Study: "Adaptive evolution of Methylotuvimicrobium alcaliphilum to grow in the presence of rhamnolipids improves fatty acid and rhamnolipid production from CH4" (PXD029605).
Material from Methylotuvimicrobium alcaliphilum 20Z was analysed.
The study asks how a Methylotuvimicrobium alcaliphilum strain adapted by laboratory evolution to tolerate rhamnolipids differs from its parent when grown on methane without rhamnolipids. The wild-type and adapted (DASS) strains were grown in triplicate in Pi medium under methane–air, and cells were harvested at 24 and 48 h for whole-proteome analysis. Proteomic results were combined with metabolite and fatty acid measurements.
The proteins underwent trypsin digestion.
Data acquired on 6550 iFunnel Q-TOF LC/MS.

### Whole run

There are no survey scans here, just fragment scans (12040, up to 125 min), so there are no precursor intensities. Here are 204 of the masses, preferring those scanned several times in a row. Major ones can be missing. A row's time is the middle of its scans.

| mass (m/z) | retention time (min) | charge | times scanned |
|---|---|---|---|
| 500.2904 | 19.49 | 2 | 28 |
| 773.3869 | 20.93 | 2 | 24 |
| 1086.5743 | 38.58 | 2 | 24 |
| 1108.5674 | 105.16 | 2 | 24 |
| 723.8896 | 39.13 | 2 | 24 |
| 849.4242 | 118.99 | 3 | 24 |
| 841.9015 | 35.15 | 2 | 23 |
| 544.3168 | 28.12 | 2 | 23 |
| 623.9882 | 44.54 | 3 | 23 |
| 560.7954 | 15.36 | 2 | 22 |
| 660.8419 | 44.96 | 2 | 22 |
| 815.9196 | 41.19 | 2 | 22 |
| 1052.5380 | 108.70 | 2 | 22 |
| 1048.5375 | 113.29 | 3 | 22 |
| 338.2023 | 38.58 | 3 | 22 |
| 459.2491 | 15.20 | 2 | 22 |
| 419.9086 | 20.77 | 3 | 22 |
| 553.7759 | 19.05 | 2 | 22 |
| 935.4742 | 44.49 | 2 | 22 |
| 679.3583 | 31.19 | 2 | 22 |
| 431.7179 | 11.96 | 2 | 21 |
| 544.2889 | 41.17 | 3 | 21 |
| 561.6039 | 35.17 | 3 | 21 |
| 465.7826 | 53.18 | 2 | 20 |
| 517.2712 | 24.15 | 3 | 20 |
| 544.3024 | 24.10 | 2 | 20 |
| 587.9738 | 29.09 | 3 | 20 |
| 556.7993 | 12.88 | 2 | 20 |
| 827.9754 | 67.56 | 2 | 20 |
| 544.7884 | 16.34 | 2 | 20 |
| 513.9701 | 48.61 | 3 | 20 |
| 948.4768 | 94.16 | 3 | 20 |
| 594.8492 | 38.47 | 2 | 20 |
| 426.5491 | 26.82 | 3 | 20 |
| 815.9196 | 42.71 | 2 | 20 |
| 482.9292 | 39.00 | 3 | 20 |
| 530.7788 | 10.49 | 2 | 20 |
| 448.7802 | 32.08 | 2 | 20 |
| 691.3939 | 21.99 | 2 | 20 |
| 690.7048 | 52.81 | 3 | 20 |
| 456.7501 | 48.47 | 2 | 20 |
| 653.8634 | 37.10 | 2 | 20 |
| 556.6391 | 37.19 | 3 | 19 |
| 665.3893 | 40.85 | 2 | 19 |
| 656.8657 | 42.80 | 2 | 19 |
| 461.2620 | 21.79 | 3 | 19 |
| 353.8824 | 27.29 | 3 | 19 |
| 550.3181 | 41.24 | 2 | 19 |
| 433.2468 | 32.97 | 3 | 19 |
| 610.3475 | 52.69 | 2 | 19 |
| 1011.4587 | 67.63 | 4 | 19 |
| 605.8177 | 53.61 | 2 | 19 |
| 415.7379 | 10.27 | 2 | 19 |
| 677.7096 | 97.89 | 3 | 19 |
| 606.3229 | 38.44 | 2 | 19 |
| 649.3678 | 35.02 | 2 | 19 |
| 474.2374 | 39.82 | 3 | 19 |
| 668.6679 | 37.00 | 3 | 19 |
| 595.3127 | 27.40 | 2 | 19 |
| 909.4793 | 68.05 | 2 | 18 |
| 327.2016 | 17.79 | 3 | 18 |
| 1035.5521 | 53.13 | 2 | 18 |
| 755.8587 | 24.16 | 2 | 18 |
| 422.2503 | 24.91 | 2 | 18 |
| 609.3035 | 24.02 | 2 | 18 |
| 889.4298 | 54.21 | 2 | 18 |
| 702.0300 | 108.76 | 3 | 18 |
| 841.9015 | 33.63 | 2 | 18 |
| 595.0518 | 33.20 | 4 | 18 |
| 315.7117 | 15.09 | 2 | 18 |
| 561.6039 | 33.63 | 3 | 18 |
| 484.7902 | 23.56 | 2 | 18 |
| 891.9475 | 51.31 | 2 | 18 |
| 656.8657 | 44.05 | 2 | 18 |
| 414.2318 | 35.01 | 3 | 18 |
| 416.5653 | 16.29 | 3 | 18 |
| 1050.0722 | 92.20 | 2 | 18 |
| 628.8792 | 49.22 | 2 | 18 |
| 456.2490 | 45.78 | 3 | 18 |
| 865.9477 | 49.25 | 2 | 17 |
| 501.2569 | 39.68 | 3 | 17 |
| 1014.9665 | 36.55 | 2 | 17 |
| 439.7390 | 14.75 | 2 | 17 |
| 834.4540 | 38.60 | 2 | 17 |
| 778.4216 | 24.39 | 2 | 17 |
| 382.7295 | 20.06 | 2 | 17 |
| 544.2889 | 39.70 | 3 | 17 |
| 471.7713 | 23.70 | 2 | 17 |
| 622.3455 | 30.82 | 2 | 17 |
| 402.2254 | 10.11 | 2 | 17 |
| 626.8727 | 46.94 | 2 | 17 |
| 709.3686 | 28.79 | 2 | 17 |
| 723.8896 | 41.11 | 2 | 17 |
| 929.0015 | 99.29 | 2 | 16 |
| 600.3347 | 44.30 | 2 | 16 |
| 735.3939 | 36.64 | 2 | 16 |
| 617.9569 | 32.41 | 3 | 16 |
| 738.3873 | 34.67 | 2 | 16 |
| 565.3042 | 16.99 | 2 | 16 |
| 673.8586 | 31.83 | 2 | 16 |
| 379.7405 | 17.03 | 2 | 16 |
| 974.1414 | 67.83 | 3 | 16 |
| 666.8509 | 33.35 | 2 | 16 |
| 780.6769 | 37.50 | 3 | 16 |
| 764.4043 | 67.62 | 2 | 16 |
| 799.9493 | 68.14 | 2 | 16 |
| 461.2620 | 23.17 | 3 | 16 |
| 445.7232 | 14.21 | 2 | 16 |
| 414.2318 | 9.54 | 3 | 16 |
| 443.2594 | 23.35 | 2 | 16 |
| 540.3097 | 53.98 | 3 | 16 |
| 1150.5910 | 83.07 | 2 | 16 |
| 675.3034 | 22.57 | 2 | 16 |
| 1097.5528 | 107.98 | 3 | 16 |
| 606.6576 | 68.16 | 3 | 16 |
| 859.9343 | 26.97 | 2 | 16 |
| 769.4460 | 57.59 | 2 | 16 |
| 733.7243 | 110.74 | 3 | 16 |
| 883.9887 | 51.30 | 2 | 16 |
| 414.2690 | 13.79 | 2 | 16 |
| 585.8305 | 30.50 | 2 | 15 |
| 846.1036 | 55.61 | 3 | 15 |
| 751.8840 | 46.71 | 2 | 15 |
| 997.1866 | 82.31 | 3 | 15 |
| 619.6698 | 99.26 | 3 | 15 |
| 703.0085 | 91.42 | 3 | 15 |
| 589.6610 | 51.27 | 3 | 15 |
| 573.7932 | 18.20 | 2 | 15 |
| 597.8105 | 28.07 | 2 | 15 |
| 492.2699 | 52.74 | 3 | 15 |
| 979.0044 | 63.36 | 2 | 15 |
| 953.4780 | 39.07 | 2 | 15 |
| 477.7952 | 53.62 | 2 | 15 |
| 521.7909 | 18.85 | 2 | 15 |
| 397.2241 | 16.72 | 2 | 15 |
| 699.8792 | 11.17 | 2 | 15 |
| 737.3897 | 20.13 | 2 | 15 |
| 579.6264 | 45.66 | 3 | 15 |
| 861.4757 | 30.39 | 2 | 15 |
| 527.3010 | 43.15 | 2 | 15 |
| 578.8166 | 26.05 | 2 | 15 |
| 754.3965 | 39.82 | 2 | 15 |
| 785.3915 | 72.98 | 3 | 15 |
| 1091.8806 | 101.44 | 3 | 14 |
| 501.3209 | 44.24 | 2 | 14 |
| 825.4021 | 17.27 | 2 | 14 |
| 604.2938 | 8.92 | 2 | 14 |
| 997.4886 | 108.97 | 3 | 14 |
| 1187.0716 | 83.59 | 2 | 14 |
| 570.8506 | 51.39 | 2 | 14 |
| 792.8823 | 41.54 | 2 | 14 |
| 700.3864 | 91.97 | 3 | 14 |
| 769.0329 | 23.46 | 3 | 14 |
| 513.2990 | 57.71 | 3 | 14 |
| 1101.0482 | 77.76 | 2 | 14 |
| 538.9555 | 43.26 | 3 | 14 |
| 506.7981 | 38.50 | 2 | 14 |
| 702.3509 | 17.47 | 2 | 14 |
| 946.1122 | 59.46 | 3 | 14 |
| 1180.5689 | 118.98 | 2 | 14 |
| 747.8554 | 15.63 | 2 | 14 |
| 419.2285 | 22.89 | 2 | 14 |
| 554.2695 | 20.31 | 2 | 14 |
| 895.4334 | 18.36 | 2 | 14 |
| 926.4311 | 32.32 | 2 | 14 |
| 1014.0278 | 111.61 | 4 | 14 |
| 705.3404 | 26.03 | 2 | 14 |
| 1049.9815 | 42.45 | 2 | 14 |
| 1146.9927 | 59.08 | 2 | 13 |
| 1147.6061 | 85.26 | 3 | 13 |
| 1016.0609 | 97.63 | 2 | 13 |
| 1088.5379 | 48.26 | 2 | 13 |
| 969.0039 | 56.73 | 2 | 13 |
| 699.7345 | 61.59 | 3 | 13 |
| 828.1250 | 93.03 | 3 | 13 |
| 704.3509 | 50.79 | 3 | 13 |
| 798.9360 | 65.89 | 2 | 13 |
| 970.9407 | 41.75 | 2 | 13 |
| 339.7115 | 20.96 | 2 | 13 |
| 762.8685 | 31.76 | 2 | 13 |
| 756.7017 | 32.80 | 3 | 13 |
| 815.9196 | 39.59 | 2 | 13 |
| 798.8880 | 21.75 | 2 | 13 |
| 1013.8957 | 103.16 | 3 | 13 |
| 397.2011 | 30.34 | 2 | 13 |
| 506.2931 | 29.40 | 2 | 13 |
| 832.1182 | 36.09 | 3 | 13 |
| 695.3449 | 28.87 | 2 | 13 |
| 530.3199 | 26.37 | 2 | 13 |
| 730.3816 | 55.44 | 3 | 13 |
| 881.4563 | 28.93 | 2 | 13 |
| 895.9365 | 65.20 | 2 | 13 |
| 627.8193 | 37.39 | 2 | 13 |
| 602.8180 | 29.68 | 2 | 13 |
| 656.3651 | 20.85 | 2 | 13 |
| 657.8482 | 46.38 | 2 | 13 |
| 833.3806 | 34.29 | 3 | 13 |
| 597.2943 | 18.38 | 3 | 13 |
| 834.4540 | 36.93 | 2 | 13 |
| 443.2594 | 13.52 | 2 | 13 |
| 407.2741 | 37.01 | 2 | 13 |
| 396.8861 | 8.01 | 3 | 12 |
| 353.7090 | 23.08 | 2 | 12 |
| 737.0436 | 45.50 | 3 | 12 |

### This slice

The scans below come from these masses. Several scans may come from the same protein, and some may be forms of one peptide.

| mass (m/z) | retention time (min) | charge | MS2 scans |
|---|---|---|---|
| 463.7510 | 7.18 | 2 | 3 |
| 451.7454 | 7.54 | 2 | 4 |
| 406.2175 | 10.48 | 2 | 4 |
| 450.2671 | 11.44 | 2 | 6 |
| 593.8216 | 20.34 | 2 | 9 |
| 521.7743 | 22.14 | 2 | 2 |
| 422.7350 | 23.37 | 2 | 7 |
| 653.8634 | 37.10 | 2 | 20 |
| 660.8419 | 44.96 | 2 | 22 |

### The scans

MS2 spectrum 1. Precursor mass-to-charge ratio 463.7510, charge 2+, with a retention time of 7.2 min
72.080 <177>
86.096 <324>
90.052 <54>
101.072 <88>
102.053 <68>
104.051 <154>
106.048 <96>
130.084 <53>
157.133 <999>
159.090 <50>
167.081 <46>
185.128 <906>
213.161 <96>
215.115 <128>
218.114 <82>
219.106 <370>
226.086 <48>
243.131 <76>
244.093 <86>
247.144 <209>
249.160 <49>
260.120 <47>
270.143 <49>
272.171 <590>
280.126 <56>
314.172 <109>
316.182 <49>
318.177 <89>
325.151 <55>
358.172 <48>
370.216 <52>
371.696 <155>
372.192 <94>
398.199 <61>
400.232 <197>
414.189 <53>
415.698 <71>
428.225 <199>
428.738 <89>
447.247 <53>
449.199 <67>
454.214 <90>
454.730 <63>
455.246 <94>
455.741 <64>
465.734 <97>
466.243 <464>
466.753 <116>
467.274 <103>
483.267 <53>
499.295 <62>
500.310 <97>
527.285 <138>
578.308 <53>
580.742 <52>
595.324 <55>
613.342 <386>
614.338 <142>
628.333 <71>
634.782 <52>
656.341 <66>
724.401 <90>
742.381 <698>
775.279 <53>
Match: ALENVQPR (confidence 0.90)
Source protein: Small ribosomal subunit protein uS7 (rpsG, G4STM2)
Peaks accounted for: 72.080 = Imm-V; 86.096 = Imm-L/I; 101.072 = Imm-Q; 157.133 = a2; 185.128 = b2; 244.093 = int. EN; 272.171 = y2; 314.172 = b3; 371.696 = y6^2; 400.232 = y3; 455.246 = prec-NH3^2; 499.295 = y4; 527.285 = b5; 613.342 = y5; 742.381 = y6

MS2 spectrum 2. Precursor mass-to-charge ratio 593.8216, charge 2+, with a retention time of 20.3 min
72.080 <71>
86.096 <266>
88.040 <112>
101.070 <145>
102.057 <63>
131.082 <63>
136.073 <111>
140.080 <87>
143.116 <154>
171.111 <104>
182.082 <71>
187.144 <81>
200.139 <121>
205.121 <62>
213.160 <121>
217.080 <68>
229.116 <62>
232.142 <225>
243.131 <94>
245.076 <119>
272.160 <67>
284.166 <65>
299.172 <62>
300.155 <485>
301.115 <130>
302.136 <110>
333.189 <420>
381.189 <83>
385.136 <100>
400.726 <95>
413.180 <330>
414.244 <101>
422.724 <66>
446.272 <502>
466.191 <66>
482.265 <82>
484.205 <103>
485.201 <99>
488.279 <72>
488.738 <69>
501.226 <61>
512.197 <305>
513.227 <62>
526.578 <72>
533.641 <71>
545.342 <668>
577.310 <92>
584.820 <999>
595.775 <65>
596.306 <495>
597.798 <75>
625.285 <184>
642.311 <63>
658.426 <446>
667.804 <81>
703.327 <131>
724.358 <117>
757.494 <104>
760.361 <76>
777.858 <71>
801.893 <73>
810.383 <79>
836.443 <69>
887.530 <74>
Match: QGDEVIVLTGR (confidence 0.99)
Source protein: Large ribosomal subunit protein uL24 (rplX, G4STK7)
Peaks accounted for: 72.080 = Imm-V; 86.096 = Imm-L/I; 88.040 = Imm-D; 101.070 = a1; 213.160 = int. VI; 217.080 = int. DE-CO; 232.142 = y2; 245.076 = int. DE; 272.160 = int. LTG; 301.115 = b3; 333.189 = y3; 446.272 = y4; 512.197 = b5-NH3; 545.342 = y5; 584.820 = prec-H2O^2; 625.285 = b6-NH3; 642.311 = b6; 658.426 = y6; 724.358 = b7-NH3; 757.494 = y7

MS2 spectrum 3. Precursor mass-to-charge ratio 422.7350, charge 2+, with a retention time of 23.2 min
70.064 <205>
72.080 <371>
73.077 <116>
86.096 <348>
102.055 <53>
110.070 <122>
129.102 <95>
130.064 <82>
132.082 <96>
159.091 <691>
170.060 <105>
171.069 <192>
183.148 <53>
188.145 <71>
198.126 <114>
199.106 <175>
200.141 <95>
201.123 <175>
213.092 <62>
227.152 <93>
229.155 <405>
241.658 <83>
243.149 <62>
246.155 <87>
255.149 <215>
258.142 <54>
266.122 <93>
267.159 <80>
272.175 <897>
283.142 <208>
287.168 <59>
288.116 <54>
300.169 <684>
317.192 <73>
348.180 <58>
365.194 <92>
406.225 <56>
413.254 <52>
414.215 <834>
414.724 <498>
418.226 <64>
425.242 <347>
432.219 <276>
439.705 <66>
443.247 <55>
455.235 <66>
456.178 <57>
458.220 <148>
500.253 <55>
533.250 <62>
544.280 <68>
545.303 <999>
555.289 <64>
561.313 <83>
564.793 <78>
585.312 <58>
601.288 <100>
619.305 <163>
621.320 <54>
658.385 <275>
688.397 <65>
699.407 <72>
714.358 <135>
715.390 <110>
Match: WLIDAAR (confidence 0.99)
Source protein: Small ribosomal subunit protein uS7 (rpsG, G4STM2)
Peaks accounted for: 86.096 = Imm-L/I; 159.091 = Imm-W; 246.155 = y2; 272.175 = a2; 300.169 = b2; 317.192 = y3; 413.254 = b3; 432.219 = y4; 545.303 = y5; 658.385 = y6

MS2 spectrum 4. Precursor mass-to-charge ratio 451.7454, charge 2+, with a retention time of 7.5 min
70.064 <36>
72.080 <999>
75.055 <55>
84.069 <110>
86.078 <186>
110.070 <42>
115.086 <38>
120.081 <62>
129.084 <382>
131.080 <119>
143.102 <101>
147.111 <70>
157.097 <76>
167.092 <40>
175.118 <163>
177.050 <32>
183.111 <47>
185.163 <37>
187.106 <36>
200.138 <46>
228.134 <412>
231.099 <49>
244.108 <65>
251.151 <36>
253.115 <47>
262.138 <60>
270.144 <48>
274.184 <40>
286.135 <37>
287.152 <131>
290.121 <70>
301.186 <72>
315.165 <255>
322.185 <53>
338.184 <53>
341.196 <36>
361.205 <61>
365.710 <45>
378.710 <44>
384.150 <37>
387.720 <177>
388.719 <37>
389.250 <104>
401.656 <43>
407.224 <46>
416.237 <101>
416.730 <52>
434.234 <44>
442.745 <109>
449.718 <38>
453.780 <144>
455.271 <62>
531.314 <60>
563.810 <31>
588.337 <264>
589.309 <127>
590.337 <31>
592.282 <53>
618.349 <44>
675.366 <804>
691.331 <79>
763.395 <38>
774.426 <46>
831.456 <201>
Match: AGVSGGIVDK (confidence 0.90)
Source protein: Large ribosomal subunit protein uL24 (rplX, G4STK7)
Peaks accounted for: 72.080 = Imm-V; 147.111 = y1; 157.097 = int. GV; 187.106 = int. VS; 200.138 = a3; 228.134 = b3; 262.138 = y2; 315.165 = b4; 338.184 = y7^2; 361.205 = y3; 378.710 = y8-H2O^2; 387.720 = y8^2; 407.224 = y9-H2O^2; 416.237 = y9^2; 442.745 = prec-H2O^2; 531.314 = y5; 588.337 = y6; 675.366 = y7; 774.426 = y8; 831.456 = y9

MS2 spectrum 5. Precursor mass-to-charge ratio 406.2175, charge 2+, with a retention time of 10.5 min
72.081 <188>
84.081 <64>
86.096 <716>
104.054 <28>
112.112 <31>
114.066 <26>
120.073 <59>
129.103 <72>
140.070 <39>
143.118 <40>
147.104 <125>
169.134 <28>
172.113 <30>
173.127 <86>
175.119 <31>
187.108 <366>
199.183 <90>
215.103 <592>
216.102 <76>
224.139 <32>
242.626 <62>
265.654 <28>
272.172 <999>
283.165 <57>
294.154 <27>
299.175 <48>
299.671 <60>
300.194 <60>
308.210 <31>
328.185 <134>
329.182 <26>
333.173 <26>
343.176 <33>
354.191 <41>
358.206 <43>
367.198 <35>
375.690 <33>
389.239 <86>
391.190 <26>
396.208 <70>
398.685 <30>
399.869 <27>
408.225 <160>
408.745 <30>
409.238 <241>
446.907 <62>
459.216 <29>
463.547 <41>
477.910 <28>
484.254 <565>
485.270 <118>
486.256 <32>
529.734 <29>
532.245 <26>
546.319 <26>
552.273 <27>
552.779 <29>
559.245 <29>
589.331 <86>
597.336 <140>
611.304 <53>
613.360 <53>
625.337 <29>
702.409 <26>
Match: DVIPDPR (confidence 0.80)
Source protein: Small ribosomal subunit protein uS7 (rpsG, G4STM2), if the peptide is right
Peaks accounted for: 72.081 = Imm-V; 86.096 = Imm-L/I; 175.119 = y1; 187.108 = a2; 215.103 = b2; 242.626 = y4^2; 272.172 = y2; 299.175 = y5^2; 300.194 = a3; 328.185 = b3; 484.254 = y4; 597.336 = y5

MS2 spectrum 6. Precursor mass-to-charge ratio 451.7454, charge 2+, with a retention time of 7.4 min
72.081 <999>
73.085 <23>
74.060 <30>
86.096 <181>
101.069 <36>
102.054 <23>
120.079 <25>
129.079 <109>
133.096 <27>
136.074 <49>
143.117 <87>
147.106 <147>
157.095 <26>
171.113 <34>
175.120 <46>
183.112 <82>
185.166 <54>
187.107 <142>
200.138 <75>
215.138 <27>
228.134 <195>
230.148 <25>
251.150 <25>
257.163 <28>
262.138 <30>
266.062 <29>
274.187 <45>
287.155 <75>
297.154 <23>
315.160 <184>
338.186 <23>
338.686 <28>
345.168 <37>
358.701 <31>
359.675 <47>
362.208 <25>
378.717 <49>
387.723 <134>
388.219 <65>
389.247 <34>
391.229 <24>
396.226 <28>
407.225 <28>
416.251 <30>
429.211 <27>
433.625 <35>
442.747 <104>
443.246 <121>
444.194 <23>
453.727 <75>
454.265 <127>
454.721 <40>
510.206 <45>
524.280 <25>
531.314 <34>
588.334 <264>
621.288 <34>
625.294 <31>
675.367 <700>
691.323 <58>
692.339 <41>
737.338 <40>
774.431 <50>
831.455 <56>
Same precursor as scan 4 and at about the same time. Shared peaks include that scan's y2, y5, y6, y7, y7^2, y8, y8^2 and y9.
Match: AGVSGGIVDK (confidence 0.90)
Source protein: Large ribosomal subunit protein uL24 (rplX, G4STK7)
Peaks accounted for: 72.081 = Imm-V; 73.085 = Imm-V iso1; 86.096 = Imm-L/I; 101.069 = a2; 143.117 = int. GI-CO; 171.113 = int. GI; 187.107 = int. VS; 200.138 = a3; 228.134 = b3; 262.138 = y2; 297.154 = b4-H2O; 338.186 = y7^2; 378.717 = y8-H2O^2; 387.723 = y8^2; 407.225 = y9-H2O^2; 429.211 = b6; 442.747 = prec-H2O^2; 524.280 = b7-H2O; 531.314 = y5; 588.334 = y6; 675.367 = y7; 774.431 = y8; 831.455 = y9

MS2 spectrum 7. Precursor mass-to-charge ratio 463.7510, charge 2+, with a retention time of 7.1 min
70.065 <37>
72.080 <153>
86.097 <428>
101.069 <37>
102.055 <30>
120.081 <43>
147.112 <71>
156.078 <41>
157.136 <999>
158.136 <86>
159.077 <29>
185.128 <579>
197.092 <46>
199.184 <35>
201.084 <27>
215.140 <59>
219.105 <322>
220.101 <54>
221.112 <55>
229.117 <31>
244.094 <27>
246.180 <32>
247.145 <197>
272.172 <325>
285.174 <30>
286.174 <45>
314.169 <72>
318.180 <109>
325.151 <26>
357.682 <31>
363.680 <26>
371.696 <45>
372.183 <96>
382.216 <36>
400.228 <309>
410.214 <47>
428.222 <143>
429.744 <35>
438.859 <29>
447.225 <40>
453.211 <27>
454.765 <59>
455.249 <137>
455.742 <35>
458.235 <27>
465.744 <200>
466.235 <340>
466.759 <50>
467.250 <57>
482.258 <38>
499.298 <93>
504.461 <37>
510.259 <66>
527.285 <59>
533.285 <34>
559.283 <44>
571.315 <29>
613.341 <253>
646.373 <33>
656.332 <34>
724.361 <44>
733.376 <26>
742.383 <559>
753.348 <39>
Same precursor as scan 1 and at about the same time. Recurring here: that scan's b3, b5, y2, y3, y4, y5, y6 and y6^2.
Match: ALENVQPR (confidence 0.90)
Source protein: Small ribosomal subunit protein uS7 (rpsG, G4STM2)
Peaks accounted for: 70.065 = Imm-P; 72.080 = Imm-V; 86.097 = Imm-L/I; 102.055 = Imm-E; 157.136 = a2; 185.128 = b2; 244.094 = int. EN; 272.172 = y2; 286.174 = a3; 314.169 = b3; 371.696 = y6^2; 400.228 = y3; 499.298 = y4; 510.259 = b5-NH3; 527.285 = b5; 613.341 = y5; 742.383 = y6

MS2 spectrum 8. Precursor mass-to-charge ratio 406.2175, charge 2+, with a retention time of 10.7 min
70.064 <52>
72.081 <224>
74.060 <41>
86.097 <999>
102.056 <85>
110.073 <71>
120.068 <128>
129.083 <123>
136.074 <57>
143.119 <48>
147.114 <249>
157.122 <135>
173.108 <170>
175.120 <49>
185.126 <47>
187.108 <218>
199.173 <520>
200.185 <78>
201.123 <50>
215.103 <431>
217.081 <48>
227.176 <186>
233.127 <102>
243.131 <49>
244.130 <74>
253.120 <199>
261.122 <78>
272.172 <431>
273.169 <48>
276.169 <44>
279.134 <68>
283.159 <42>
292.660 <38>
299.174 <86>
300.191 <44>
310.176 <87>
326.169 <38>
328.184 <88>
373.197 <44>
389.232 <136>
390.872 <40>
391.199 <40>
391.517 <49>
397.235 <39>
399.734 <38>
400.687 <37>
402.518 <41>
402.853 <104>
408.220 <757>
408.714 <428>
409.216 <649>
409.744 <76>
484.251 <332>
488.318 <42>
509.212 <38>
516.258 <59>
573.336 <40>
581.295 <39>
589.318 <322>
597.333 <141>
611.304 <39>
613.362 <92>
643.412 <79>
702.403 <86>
Match: DVIPDPR (confidence 0.90)
Source protein: Small ribosomal subunit protein uS7 (rpsG, G4STM2)
Peaks accounted for: 70.064 = Imm-P; 72.081 = Imm-V; 86.097 = Imm-L/I; 175.120 = y1; 187.108 = a2; 215.103 = b2; 272.172 = y2; 299.174 = y5^2; 300.191 = a3; 310.176 = b3-H2O; 326.169 = int. IPD; 328.184 = b3; 484.251 = y4; 597.333 = y5

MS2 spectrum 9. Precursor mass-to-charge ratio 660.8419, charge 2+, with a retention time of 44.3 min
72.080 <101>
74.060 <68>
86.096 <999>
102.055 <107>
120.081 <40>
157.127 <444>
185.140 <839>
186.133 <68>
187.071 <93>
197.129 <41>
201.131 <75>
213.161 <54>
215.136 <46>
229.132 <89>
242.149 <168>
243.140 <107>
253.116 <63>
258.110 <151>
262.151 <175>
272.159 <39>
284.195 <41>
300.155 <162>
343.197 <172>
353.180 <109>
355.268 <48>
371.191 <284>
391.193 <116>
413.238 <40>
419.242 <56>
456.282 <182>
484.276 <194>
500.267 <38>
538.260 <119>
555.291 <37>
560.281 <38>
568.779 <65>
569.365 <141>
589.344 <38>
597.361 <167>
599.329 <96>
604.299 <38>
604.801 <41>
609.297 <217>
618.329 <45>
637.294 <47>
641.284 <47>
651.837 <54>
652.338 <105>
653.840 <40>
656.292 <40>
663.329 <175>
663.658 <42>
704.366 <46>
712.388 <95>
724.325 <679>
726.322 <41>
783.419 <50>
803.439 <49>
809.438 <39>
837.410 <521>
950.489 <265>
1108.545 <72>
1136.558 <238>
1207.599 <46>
Match: LAGELLDAFESR (confidence 0.99)
Source protein: Small ribosomal subunit protein uS7 (rpsG, G4STM2)
Peaks accounted for: 86.096 = Imm-L/I; 102.055 = Imm-E; 120.081 = Imm-F; 187.071 = int. GE; 242.149 = b3; 258.110 = int. AGE; 262.151 = y2; 300.155 = int. GEL; 343.197 = a4; 353.180 = b4-H2O; 371.191 = b4; 391.193 = y3; 413.238 = int. GELL; 456.282 = a5; 484.276 = b5; 538.260 = y4; 568.779 = y10^2; 569.365 = a6; 597.361 = b6; 604.299 = y11^2; 604.801 = y11^2 iso1; 609.297 = y5; 651.837 = prec-H2O^2; 652.338 = prec-NH3^2; 712.388 = b7; 724.325 = y6; 783.419 = b8; 837.410 = y7; 950.489 = y8; 1136.558 = y10; 1207.599 = y11

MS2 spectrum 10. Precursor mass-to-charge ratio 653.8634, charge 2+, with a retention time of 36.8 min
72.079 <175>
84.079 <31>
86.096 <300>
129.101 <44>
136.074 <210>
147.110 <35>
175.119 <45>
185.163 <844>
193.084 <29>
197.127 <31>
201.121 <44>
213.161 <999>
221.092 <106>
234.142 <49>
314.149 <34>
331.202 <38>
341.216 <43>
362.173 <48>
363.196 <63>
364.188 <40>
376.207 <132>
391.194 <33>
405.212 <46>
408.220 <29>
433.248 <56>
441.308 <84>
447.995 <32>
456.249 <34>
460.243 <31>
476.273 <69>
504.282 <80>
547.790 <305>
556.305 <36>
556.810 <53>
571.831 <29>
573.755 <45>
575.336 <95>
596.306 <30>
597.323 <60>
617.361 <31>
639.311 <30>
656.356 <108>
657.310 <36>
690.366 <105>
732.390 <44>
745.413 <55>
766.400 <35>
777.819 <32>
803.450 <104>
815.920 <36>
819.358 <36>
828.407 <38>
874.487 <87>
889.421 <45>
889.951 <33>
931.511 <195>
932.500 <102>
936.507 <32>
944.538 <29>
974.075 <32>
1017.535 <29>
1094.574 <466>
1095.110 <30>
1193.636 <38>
Match: IVYGALDVIESK (confidence 0.99)
Source protein: Small ribosomal subunit protein uS7 (rpsG, G4STM2)
Peaks accounted for: 72.079 = Imm-V; 84.079 = Imm-K-NH3; 86.096 = Imm-L/I; 129.101 = y1-H2O; 136.074 = Imm-Y; 185.163 = a2; 213.161 = b2; 221.092 = int. YG; 234.142 = y2; 405.212 = int. YGAL; 433.248 = b4; 476.273 = y4; 504.282 = b5; 547.790 = y10^2; 575.336 = y5; 597.323 = y11^2; 617.361 = b6; 690.366 = y6; 732.390 = b7; 803.450 = y7; 874.487 = y8; 931.511 = y9; 944.538 = b9; 1094.574 = y10; 1193.636 = y11

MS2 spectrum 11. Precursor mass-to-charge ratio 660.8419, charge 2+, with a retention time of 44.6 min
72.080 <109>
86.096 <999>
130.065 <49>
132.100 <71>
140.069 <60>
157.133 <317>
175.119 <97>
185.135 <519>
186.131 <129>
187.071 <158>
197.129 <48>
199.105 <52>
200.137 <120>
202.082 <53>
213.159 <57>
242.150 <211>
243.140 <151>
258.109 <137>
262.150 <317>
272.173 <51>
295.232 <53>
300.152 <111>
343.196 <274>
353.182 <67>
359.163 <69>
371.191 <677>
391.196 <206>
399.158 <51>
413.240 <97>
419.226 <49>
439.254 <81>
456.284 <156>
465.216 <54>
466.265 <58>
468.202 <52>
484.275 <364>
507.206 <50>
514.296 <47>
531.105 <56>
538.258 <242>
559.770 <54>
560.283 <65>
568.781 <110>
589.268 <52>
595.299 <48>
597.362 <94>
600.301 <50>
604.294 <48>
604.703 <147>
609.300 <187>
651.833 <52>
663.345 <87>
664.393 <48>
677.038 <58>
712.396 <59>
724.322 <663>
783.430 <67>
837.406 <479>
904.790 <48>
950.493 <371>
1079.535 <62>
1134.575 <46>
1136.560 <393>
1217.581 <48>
The same precursor as scan 9 and at about the same time. Recurring here: scan 9's y4, y5, y6, y7, y8, y10, y10^2 and y11^2.
Match: LAGELLDAFESR (confidence 0.99)
Source protein: Small ribosomal subunit protein uS7 (rpsG, G4STM2)
Peaks accounted for: 86.096 = Imm-L/I; 157.133 = a2; 175.119 = y1; 187.071 = int. GE; 242.150 = b3; 258.109 = int. AGE; 262.150 = y2; 300.152 = int. GEL; 343.196 = a4; 353.182 = b4-H2O; 371.191 = b4; 391.196 = y3; 413.240 = int. GELL; 456.284 = a5; 466.265 = b5-H2O; 484.275 = b5; 538.258 = y4; 559.770 = y10-H2O^2; 568.781 = y10^2; 595.299 = y11-H2O^2; 597.362 = b6; 604.294 = y11^2; 609.300 = y5; 651.833 = prec-H2O^2; 712.396 = b7; 724.322 = y6; 783.430 = b8; 837.406 = y7; 950.493 = y8; 1079.535 = y9; 1136.560 = y10

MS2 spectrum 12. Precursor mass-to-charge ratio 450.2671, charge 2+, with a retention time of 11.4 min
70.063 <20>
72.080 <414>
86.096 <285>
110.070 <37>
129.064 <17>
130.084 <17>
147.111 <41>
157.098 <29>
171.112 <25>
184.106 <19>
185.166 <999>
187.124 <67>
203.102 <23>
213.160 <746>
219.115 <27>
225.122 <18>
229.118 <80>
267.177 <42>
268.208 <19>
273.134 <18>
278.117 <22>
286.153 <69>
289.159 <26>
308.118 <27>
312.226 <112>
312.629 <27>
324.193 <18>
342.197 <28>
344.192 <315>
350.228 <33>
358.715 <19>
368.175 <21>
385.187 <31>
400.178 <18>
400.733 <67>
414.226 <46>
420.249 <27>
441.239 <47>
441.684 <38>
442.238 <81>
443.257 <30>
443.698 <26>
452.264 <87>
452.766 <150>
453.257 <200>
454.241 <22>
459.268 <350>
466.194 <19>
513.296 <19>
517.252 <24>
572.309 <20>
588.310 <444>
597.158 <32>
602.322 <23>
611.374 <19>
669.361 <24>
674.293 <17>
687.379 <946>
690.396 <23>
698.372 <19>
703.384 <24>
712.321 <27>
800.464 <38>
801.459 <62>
Match: VLVEGINR (confidence 0.99)
Source protein: Large ribosomal subunit protein uL24 (rplX, G4STK7)
Peaks accounted for: 72.080 = Imm-V; 86.096 = Imm-L/I; 171.112 = int. GI; 185.166 = a2; 213.160 = b2; 229.118 = int. VE; 289.159 = y2; 312.226 = b3; 344.192 = y6^2; 400.733 = y7^2; 442.238 = y4-NH3; 459.268 = y4; 588.310 = y5; 611.374 = b6; 669.361 = y6-H2O; 687.379 = y6; 800.464 = y7

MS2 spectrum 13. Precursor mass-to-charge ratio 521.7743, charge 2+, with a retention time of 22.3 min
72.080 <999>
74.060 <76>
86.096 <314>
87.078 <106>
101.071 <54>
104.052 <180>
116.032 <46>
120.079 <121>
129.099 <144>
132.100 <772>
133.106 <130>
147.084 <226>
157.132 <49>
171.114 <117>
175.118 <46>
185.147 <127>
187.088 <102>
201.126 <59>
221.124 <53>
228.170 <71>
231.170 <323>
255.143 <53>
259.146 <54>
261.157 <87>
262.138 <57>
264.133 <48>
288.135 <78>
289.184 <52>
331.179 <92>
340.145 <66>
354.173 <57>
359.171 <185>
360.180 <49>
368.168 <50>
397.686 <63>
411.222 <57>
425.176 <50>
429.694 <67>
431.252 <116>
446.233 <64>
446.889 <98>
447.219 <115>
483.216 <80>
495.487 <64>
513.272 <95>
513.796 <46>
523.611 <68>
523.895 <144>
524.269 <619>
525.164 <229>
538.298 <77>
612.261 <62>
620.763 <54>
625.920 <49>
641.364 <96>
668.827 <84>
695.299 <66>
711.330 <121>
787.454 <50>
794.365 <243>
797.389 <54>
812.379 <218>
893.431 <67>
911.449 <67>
Match: GPQAEEVTVI (confidence 0.99)
Source protein: Cold shock-like protein CspD (CSP-D) (cspD, G4T3P6)
Peaks accounted for: 72.080 = Imm-V; 74.060 = Imm-T; 86.096 = Imm-L/I; 101.071 = Imm-Q; 132.100 = y1; 231.170 = y2; 255.143 = a3; 354.173 = b4; 483.216 = b5; 612.261 = b6; 711.330 = b7; 794.365 = b8-H2O; 812.379 = b8; 893.431 = b9-H2O; 911.449 = b9

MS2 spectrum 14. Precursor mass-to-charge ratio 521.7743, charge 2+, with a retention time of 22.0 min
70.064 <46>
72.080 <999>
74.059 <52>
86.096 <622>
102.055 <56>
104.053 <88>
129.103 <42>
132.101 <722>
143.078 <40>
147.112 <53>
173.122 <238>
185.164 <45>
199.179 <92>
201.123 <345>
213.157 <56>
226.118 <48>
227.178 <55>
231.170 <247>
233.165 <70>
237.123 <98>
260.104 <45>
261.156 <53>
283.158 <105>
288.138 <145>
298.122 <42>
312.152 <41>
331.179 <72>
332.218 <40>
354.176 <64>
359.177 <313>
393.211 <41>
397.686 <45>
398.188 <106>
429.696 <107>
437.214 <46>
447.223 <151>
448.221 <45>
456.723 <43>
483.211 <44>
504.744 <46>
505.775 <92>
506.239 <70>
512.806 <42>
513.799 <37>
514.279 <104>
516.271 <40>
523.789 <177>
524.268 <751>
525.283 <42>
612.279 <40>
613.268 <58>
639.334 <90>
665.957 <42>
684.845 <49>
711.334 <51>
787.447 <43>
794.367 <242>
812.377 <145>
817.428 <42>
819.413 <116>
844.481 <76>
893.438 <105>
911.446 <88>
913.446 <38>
The same precursor as scan 13 and at about the same time. Shared peaks include scan 13's b4, b7, b8, b9, y1 and y2.
Match: GPQAEEVTVI (confidence 0.98)
Source protein: Cold shock-like protein CspD (CSP-D) (cspD, G4T3P6)
Peaks accounted for: 70.064 = Imm-P; 72.080 = Imm-V; 74.059 = Imm-T; 86.096 = Imm-L/I; 102.055 = Imm-E; 132.101 = y1; 201.123 = int. VT; 226.118 = int. PQ; 231.170 = y2; 332.218 = y3; 354.176 = b4; 711.334 = b7; 794.367 = b8-H2O; 812.377 = b8; 893.438 = b9-H2O; 911.446 = b9

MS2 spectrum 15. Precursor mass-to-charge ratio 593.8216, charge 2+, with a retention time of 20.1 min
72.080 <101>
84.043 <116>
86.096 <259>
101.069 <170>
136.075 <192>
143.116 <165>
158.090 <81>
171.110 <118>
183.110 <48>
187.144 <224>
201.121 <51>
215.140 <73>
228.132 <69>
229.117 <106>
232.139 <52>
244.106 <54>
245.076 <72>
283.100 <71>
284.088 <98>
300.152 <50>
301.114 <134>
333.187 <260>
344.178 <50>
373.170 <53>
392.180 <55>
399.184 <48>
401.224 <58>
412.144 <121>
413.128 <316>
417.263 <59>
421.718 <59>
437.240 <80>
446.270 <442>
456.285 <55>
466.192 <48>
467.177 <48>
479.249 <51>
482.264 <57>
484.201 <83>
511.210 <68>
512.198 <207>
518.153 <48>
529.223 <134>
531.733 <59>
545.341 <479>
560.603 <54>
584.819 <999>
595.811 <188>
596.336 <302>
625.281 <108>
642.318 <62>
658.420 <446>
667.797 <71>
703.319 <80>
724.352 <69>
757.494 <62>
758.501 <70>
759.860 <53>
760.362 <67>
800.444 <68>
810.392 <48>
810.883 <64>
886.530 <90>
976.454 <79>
Same precursor as scan 2 and at about the same time. Recurring here: scan 2's b3, y2, y3, y4, y5, y6 and y7.
Match: QGDEVIVLTGR (confidence 0.99)
Source protein: Large ribosomal subunit protein uL24 (rplX, G4STK7)
Peaks accounted for: 72.080 = Imm-V; 84.043 = Imm-E-H2O; 86.096 = Imm-L/I; 101.069 = a1; 158.090 = a2; 187.144 = int. LT-CO; 201.121 = int. EV-CO; 215.140 = int. LT; 229.117 = int. EV; 232.139 = y2; 245.076 = int. DE; 283.100 = b3-H2O; 284.088 = b3-NH3; 301.114 = b3; 333.187 = y3; 412.144 = b4-H2O; 413.128 = b4-NH3; 446.270 = y4; 511.210 = b5-H2O; 512.198 = b5-NH3; 529.223 = b5; 545.341 = y5; 584.819 = prec-H2O^2; 625.281 = b6-NH3; 658.420 = y6; 724.352 = b7-NH3; 757.494 = y7; 886.530 = y8

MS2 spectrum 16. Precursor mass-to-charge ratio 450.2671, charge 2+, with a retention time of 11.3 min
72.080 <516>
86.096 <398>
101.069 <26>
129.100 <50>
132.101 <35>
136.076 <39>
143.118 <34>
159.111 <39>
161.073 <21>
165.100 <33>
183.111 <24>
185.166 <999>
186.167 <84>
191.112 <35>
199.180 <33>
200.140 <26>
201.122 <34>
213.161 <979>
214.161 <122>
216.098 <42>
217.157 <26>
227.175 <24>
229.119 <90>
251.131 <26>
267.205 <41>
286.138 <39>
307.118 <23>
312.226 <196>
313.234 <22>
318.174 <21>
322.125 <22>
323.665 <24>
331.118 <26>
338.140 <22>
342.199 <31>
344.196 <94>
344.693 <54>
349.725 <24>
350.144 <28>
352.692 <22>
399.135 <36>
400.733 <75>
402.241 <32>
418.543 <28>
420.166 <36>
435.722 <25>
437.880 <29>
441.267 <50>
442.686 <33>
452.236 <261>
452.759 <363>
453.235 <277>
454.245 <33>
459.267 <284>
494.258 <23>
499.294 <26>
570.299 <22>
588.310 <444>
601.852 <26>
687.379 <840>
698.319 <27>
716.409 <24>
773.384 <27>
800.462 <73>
The same precursor as scan 12 and at about the same time. The peaks in common include that scan's b2, b3, y4, y5, y6, y6^2, y7 and y7^2.
Match: VLVEGINR (confidence 0.99)
Source protein: Large ribosomal subunit protein uL24 (rplX, G4STK7)
Peaks accounted for: 72.080 = Imm-V; 86.096 = Imm-L/I; 185.166 = a2; 201.122 = int. VE-CO; 213.161 = b2; 229.119 = int. VE; 286.138 = int. VEG; 312.226 = b3; 344.196 = y6^2; 400.733 = y7^2; 402.241 = y3; 441.267 = b4; 459.267 = y4; 570.299 = y5-H2O; 588.310 = y5; 687.379 = y6; 800.462 = y7

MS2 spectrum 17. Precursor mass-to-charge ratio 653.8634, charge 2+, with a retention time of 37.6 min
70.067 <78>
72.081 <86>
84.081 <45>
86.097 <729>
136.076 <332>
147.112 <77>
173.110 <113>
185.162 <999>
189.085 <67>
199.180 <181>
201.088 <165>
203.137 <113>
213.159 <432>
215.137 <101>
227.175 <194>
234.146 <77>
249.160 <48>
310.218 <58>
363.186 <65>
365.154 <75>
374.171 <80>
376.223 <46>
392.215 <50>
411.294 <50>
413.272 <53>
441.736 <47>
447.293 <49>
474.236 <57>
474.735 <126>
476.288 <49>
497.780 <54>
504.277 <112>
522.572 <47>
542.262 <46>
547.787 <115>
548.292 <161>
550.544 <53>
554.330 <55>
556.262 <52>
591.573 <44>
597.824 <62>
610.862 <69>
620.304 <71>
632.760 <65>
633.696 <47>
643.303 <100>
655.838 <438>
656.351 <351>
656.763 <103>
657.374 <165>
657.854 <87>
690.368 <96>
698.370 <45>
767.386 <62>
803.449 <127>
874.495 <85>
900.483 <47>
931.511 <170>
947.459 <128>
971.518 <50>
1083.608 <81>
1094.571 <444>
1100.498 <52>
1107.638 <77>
The same precursor as scan 10. Recurring here: that scan's b5, y2, y6, y7, y8, y9, y10 and y10^2.
Match: IVYGALDVIESK (confidence 0.99)
Source protein: Small ribosomal subunit protein uS7 (rpsG, G4STM2)
Peaks accounted for: 72.081 = Imm-V; 84.081 = Imm-K-NH3; 86.097 = Imm-L/I; 136.076 = Imm-Y; 147.112 = y1; 185.162 = a2; 213.159 = b2; 234.146 = y2; 363.186 = y3; 376.223 = b3; 476.288 = a5; 504.277 = b5; 547.787 = y10^2; 690.368 = y6; 803.449 = y7; 874.495 = y8; 931.511 = y9; 1094.571 = y10

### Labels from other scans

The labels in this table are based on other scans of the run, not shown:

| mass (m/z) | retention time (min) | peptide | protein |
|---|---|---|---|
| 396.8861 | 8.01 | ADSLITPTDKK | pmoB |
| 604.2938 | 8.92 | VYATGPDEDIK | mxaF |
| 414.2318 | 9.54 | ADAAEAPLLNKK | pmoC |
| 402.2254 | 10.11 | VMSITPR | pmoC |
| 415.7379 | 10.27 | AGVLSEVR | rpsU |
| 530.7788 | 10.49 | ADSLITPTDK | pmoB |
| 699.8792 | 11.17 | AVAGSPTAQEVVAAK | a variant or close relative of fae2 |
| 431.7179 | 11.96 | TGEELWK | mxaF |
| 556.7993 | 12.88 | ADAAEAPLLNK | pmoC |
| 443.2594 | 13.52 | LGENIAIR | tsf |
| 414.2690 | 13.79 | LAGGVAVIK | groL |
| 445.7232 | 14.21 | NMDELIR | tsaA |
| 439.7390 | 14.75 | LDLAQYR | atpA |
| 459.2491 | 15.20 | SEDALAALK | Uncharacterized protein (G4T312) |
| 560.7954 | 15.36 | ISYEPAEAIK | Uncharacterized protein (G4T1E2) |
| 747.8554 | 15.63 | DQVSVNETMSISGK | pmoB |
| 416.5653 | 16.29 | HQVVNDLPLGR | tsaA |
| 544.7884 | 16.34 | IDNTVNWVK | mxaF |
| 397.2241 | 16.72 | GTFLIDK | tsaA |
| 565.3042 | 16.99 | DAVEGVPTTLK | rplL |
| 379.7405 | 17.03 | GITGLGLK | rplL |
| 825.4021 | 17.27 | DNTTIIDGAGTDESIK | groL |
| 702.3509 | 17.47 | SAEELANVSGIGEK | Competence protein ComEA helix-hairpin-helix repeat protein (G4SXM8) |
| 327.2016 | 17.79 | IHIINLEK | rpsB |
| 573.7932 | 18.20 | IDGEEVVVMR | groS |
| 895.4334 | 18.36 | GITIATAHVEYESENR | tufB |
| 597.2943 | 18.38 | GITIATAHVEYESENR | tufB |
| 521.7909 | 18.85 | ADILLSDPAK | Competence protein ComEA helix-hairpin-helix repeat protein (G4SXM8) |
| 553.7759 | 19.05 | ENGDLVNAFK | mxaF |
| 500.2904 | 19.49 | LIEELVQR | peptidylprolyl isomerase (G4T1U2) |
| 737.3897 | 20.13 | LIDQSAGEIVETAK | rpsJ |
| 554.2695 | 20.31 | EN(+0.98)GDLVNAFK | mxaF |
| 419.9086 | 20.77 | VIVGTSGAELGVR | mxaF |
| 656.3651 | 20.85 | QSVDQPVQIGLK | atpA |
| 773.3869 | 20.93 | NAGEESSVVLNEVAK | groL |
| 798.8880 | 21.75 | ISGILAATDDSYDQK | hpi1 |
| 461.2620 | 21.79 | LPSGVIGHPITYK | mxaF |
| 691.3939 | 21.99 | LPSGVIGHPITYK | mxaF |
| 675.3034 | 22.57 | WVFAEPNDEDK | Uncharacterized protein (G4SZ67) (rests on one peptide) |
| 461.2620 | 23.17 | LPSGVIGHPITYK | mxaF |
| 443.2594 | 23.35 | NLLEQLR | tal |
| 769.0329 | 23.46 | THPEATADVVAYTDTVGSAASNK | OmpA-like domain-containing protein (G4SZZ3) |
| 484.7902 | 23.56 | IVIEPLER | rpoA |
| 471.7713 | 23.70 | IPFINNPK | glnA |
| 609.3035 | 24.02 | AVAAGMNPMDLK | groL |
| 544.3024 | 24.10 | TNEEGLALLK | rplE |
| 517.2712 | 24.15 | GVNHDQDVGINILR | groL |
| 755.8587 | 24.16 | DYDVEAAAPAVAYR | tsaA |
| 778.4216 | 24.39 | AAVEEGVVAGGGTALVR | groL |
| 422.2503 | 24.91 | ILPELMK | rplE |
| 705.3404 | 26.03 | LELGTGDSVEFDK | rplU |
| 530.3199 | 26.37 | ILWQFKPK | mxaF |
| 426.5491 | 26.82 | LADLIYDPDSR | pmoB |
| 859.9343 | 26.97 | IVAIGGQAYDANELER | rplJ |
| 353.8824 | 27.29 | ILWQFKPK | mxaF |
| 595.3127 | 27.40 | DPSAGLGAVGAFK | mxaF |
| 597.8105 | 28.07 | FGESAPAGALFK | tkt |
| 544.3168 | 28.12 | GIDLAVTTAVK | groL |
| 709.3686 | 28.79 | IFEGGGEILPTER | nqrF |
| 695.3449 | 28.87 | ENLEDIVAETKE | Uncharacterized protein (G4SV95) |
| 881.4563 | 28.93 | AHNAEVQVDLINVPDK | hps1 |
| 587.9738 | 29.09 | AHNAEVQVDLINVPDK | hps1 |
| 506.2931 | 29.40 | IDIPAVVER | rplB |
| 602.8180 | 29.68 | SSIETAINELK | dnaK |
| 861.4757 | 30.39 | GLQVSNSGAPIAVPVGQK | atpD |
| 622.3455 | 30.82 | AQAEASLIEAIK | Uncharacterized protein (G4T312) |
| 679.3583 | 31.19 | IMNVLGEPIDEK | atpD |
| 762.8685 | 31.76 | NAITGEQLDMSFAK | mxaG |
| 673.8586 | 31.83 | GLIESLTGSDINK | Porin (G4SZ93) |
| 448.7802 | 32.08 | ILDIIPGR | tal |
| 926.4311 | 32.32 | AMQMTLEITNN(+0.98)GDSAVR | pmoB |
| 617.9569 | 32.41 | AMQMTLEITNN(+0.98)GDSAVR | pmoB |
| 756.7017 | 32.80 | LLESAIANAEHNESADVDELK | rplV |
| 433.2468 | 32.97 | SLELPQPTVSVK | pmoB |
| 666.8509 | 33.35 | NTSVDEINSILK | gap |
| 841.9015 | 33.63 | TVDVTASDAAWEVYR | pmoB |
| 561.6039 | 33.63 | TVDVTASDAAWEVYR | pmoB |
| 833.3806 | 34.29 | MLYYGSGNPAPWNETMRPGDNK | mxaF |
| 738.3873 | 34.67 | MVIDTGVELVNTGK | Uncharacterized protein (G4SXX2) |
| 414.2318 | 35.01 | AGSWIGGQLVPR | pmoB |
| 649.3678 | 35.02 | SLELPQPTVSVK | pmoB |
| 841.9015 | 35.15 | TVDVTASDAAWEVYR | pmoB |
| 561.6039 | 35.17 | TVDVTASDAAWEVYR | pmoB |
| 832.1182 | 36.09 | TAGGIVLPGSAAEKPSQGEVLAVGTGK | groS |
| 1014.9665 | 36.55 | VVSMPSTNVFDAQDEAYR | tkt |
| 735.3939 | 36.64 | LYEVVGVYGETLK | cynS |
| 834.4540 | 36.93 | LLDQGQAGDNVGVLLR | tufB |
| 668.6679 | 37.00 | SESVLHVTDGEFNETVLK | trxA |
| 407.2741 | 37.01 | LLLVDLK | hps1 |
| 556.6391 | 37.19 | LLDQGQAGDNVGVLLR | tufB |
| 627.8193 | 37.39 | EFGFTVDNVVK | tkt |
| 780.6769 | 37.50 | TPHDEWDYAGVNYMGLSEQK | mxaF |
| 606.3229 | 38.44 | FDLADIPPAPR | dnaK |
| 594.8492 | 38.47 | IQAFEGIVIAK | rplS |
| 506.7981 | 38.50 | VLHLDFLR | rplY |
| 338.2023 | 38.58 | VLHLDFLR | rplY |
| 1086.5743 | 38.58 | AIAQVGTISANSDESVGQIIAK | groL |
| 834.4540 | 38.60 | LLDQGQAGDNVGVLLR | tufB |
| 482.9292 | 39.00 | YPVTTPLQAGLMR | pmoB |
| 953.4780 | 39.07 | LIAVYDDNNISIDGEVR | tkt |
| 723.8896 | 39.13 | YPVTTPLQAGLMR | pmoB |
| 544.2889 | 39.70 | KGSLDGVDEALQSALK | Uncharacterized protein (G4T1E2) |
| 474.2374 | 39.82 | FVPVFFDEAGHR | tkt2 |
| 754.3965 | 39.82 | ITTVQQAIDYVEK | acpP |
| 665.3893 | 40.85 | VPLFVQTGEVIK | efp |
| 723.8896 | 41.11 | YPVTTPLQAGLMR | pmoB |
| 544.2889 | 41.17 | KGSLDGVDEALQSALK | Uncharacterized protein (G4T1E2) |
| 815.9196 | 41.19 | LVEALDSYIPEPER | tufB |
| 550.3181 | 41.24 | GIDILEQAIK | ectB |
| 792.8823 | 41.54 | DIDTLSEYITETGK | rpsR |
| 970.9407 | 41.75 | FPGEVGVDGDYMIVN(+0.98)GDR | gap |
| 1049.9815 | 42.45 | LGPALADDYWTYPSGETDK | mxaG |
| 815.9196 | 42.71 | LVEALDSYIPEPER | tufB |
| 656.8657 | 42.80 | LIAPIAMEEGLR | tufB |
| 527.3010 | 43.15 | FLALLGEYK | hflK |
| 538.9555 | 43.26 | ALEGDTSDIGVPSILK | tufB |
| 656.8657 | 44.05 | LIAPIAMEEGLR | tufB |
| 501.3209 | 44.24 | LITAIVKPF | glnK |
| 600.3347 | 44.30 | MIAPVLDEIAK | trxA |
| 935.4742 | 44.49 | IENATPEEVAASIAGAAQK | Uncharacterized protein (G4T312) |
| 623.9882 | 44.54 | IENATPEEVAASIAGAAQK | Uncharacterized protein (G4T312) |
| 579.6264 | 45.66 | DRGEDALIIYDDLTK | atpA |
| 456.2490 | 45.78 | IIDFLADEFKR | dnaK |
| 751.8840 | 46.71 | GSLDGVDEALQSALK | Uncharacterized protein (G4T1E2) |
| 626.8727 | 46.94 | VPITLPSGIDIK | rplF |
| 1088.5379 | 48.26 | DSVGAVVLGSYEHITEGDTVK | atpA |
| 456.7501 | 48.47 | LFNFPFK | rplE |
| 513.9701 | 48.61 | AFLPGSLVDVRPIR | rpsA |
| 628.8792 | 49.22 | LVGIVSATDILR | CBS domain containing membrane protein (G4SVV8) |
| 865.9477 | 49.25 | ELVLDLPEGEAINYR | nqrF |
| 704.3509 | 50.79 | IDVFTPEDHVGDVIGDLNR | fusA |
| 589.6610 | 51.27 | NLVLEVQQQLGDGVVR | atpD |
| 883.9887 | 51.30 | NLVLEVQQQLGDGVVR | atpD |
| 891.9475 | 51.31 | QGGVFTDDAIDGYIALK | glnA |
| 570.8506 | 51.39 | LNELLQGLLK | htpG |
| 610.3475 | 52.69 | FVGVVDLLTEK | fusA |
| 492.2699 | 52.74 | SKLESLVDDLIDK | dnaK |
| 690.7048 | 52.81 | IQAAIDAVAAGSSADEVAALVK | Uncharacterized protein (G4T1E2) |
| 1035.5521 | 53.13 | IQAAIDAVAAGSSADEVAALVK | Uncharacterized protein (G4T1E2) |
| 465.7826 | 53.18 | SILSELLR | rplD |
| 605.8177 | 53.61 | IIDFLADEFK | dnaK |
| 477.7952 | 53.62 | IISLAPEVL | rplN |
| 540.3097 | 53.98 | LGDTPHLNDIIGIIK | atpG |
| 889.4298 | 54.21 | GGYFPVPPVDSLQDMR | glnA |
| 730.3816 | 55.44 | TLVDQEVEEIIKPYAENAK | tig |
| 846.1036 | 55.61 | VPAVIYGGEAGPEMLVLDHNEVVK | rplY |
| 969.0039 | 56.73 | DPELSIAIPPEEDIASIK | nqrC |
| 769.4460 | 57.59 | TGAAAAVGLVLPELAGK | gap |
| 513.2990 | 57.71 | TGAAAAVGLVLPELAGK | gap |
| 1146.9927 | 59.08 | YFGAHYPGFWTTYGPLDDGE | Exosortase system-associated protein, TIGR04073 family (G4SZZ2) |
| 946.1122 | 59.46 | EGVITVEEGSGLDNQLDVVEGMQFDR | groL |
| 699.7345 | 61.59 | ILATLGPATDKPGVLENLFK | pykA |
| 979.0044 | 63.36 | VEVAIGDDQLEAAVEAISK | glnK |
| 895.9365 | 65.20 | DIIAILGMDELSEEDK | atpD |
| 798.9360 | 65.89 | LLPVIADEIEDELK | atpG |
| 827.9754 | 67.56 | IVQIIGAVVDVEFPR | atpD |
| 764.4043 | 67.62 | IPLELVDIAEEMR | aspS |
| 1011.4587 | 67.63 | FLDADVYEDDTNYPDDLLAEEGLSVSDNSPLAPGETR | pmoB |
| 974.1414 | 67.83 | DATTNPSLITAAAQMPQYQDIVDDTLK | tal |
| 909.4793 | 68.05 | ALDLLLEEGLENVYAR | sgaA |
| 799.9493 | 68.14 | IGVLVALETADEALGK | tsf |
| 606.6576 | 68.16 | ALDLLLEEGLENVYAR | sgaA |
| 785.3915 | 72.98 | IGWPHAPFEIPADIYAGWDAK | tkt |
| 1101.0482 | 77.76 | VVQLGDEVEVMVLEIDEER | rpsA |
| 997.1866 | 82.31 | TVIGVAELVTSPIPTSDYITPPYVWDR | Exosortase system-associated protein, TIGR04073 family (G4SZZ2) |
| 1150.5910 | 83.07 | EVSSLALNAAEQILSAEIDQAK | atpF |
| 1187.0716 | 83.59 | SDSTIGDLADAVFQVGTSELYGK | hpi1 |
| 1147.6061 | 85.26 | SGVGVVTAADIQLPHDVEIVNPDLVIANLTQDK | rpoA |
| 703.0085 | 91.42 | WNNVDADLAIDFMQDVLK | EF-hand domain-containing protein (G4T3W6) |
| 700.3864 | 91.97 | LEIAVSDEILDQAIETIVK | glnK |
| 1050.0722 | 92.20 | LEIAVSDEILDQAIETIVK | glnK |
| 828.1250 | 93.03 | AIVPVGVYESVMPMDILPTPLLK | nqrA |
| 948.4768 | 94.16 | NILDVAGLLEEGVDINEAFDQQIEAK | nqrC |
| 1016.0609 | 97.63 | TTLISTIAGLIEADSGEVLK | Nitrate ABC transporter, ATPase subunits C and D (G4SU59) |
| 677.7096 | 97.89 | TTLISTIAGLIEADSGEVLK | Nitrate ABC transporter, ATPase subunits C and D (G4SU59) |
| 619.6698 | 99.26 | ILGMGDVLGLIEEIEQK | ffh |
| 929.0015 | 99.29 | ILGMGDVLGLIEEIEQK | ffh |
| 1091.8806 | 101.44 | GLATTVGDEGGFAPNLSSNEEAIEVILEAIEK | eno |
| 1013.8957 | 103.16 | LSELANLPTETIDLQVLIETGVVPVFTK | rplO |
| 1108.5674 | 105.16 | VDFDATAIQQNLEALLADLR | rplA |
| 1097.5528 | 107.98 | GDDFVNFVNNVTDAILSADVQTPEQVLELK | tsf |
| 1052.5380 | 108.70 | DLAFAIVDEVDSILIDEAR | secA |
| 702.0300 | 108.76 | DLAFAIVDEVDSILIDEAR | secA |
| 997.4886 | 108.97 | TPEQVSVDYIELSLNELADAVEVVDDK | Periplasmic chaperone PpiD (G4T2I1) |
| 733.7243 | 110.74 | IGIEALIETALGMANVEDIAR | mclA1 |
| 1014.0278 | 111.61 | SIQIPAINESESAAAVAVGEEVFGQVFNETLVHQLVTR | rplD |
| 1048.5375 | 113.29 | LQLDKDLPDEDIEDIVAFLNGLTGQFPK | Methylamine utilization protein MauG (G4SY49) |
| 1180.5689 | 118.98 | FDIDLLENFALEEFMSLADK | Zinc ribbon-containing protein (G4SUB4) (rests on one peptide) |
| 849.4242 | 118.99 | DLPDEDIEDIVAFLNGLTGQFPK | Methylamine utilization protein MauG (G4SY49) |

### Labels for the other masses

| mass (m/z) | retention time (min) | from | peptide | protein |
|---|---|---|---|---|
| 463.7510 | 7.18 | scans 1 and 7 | ALENVQPR | rpsG |
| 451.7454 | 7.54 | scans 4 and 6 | AGVSGGIVDK | rplX |
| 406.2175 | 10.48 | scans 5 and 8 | DVIPDPR | rpsG |
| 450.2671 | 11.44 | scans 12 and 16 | VLVEGINR | rplX |
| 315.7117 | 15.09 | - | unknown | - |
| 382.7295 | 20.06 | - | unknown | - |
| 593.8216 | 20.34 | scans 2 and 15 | QGDEVIVLTGR | rplX |
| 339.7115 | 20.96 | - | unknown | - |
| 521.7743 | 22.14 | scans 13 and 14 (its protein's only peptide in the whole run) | GPQAEEVTVI | cspD (rests on one peptide) |
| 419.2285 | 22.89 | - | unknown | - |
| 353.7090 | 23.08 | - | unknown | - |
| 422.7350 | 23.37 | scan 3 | WLIDAAR | rpsG |
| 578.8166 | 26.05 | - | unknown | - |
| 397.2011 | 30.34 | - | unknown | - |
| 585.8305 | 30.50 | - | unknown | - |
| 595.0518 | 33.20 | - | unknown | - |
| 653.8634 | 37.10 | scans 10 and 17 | IVYGALDVIESK | rpsG |
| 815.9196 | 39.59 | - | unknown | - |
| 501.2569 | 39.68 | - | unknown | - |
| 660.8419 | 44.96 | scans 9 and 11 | LAGELLDAFESR | rpsG |
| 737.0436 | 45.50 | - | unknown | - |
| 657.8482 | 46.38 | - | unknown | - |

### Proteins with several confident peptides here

- Scans 1, 3, 7, 8, 9, 10, 11 and 17: 5 peptides of Small ribosomal subunit protein uS7 (rpsG, G4STM2). These scans cover residues 11-17, 42-53, 65-72, 103-109 and 120-131 of its 156 residues. Scan 5 may belong here too.
- Scans 2, 4, 6, 12, 15 and 16: 3 peptides of Large ribosomal subunit protein uL24 (rplX, G4STK7). These scans cover residues 6-16, 33-40 and 51-60 of its 105 residues.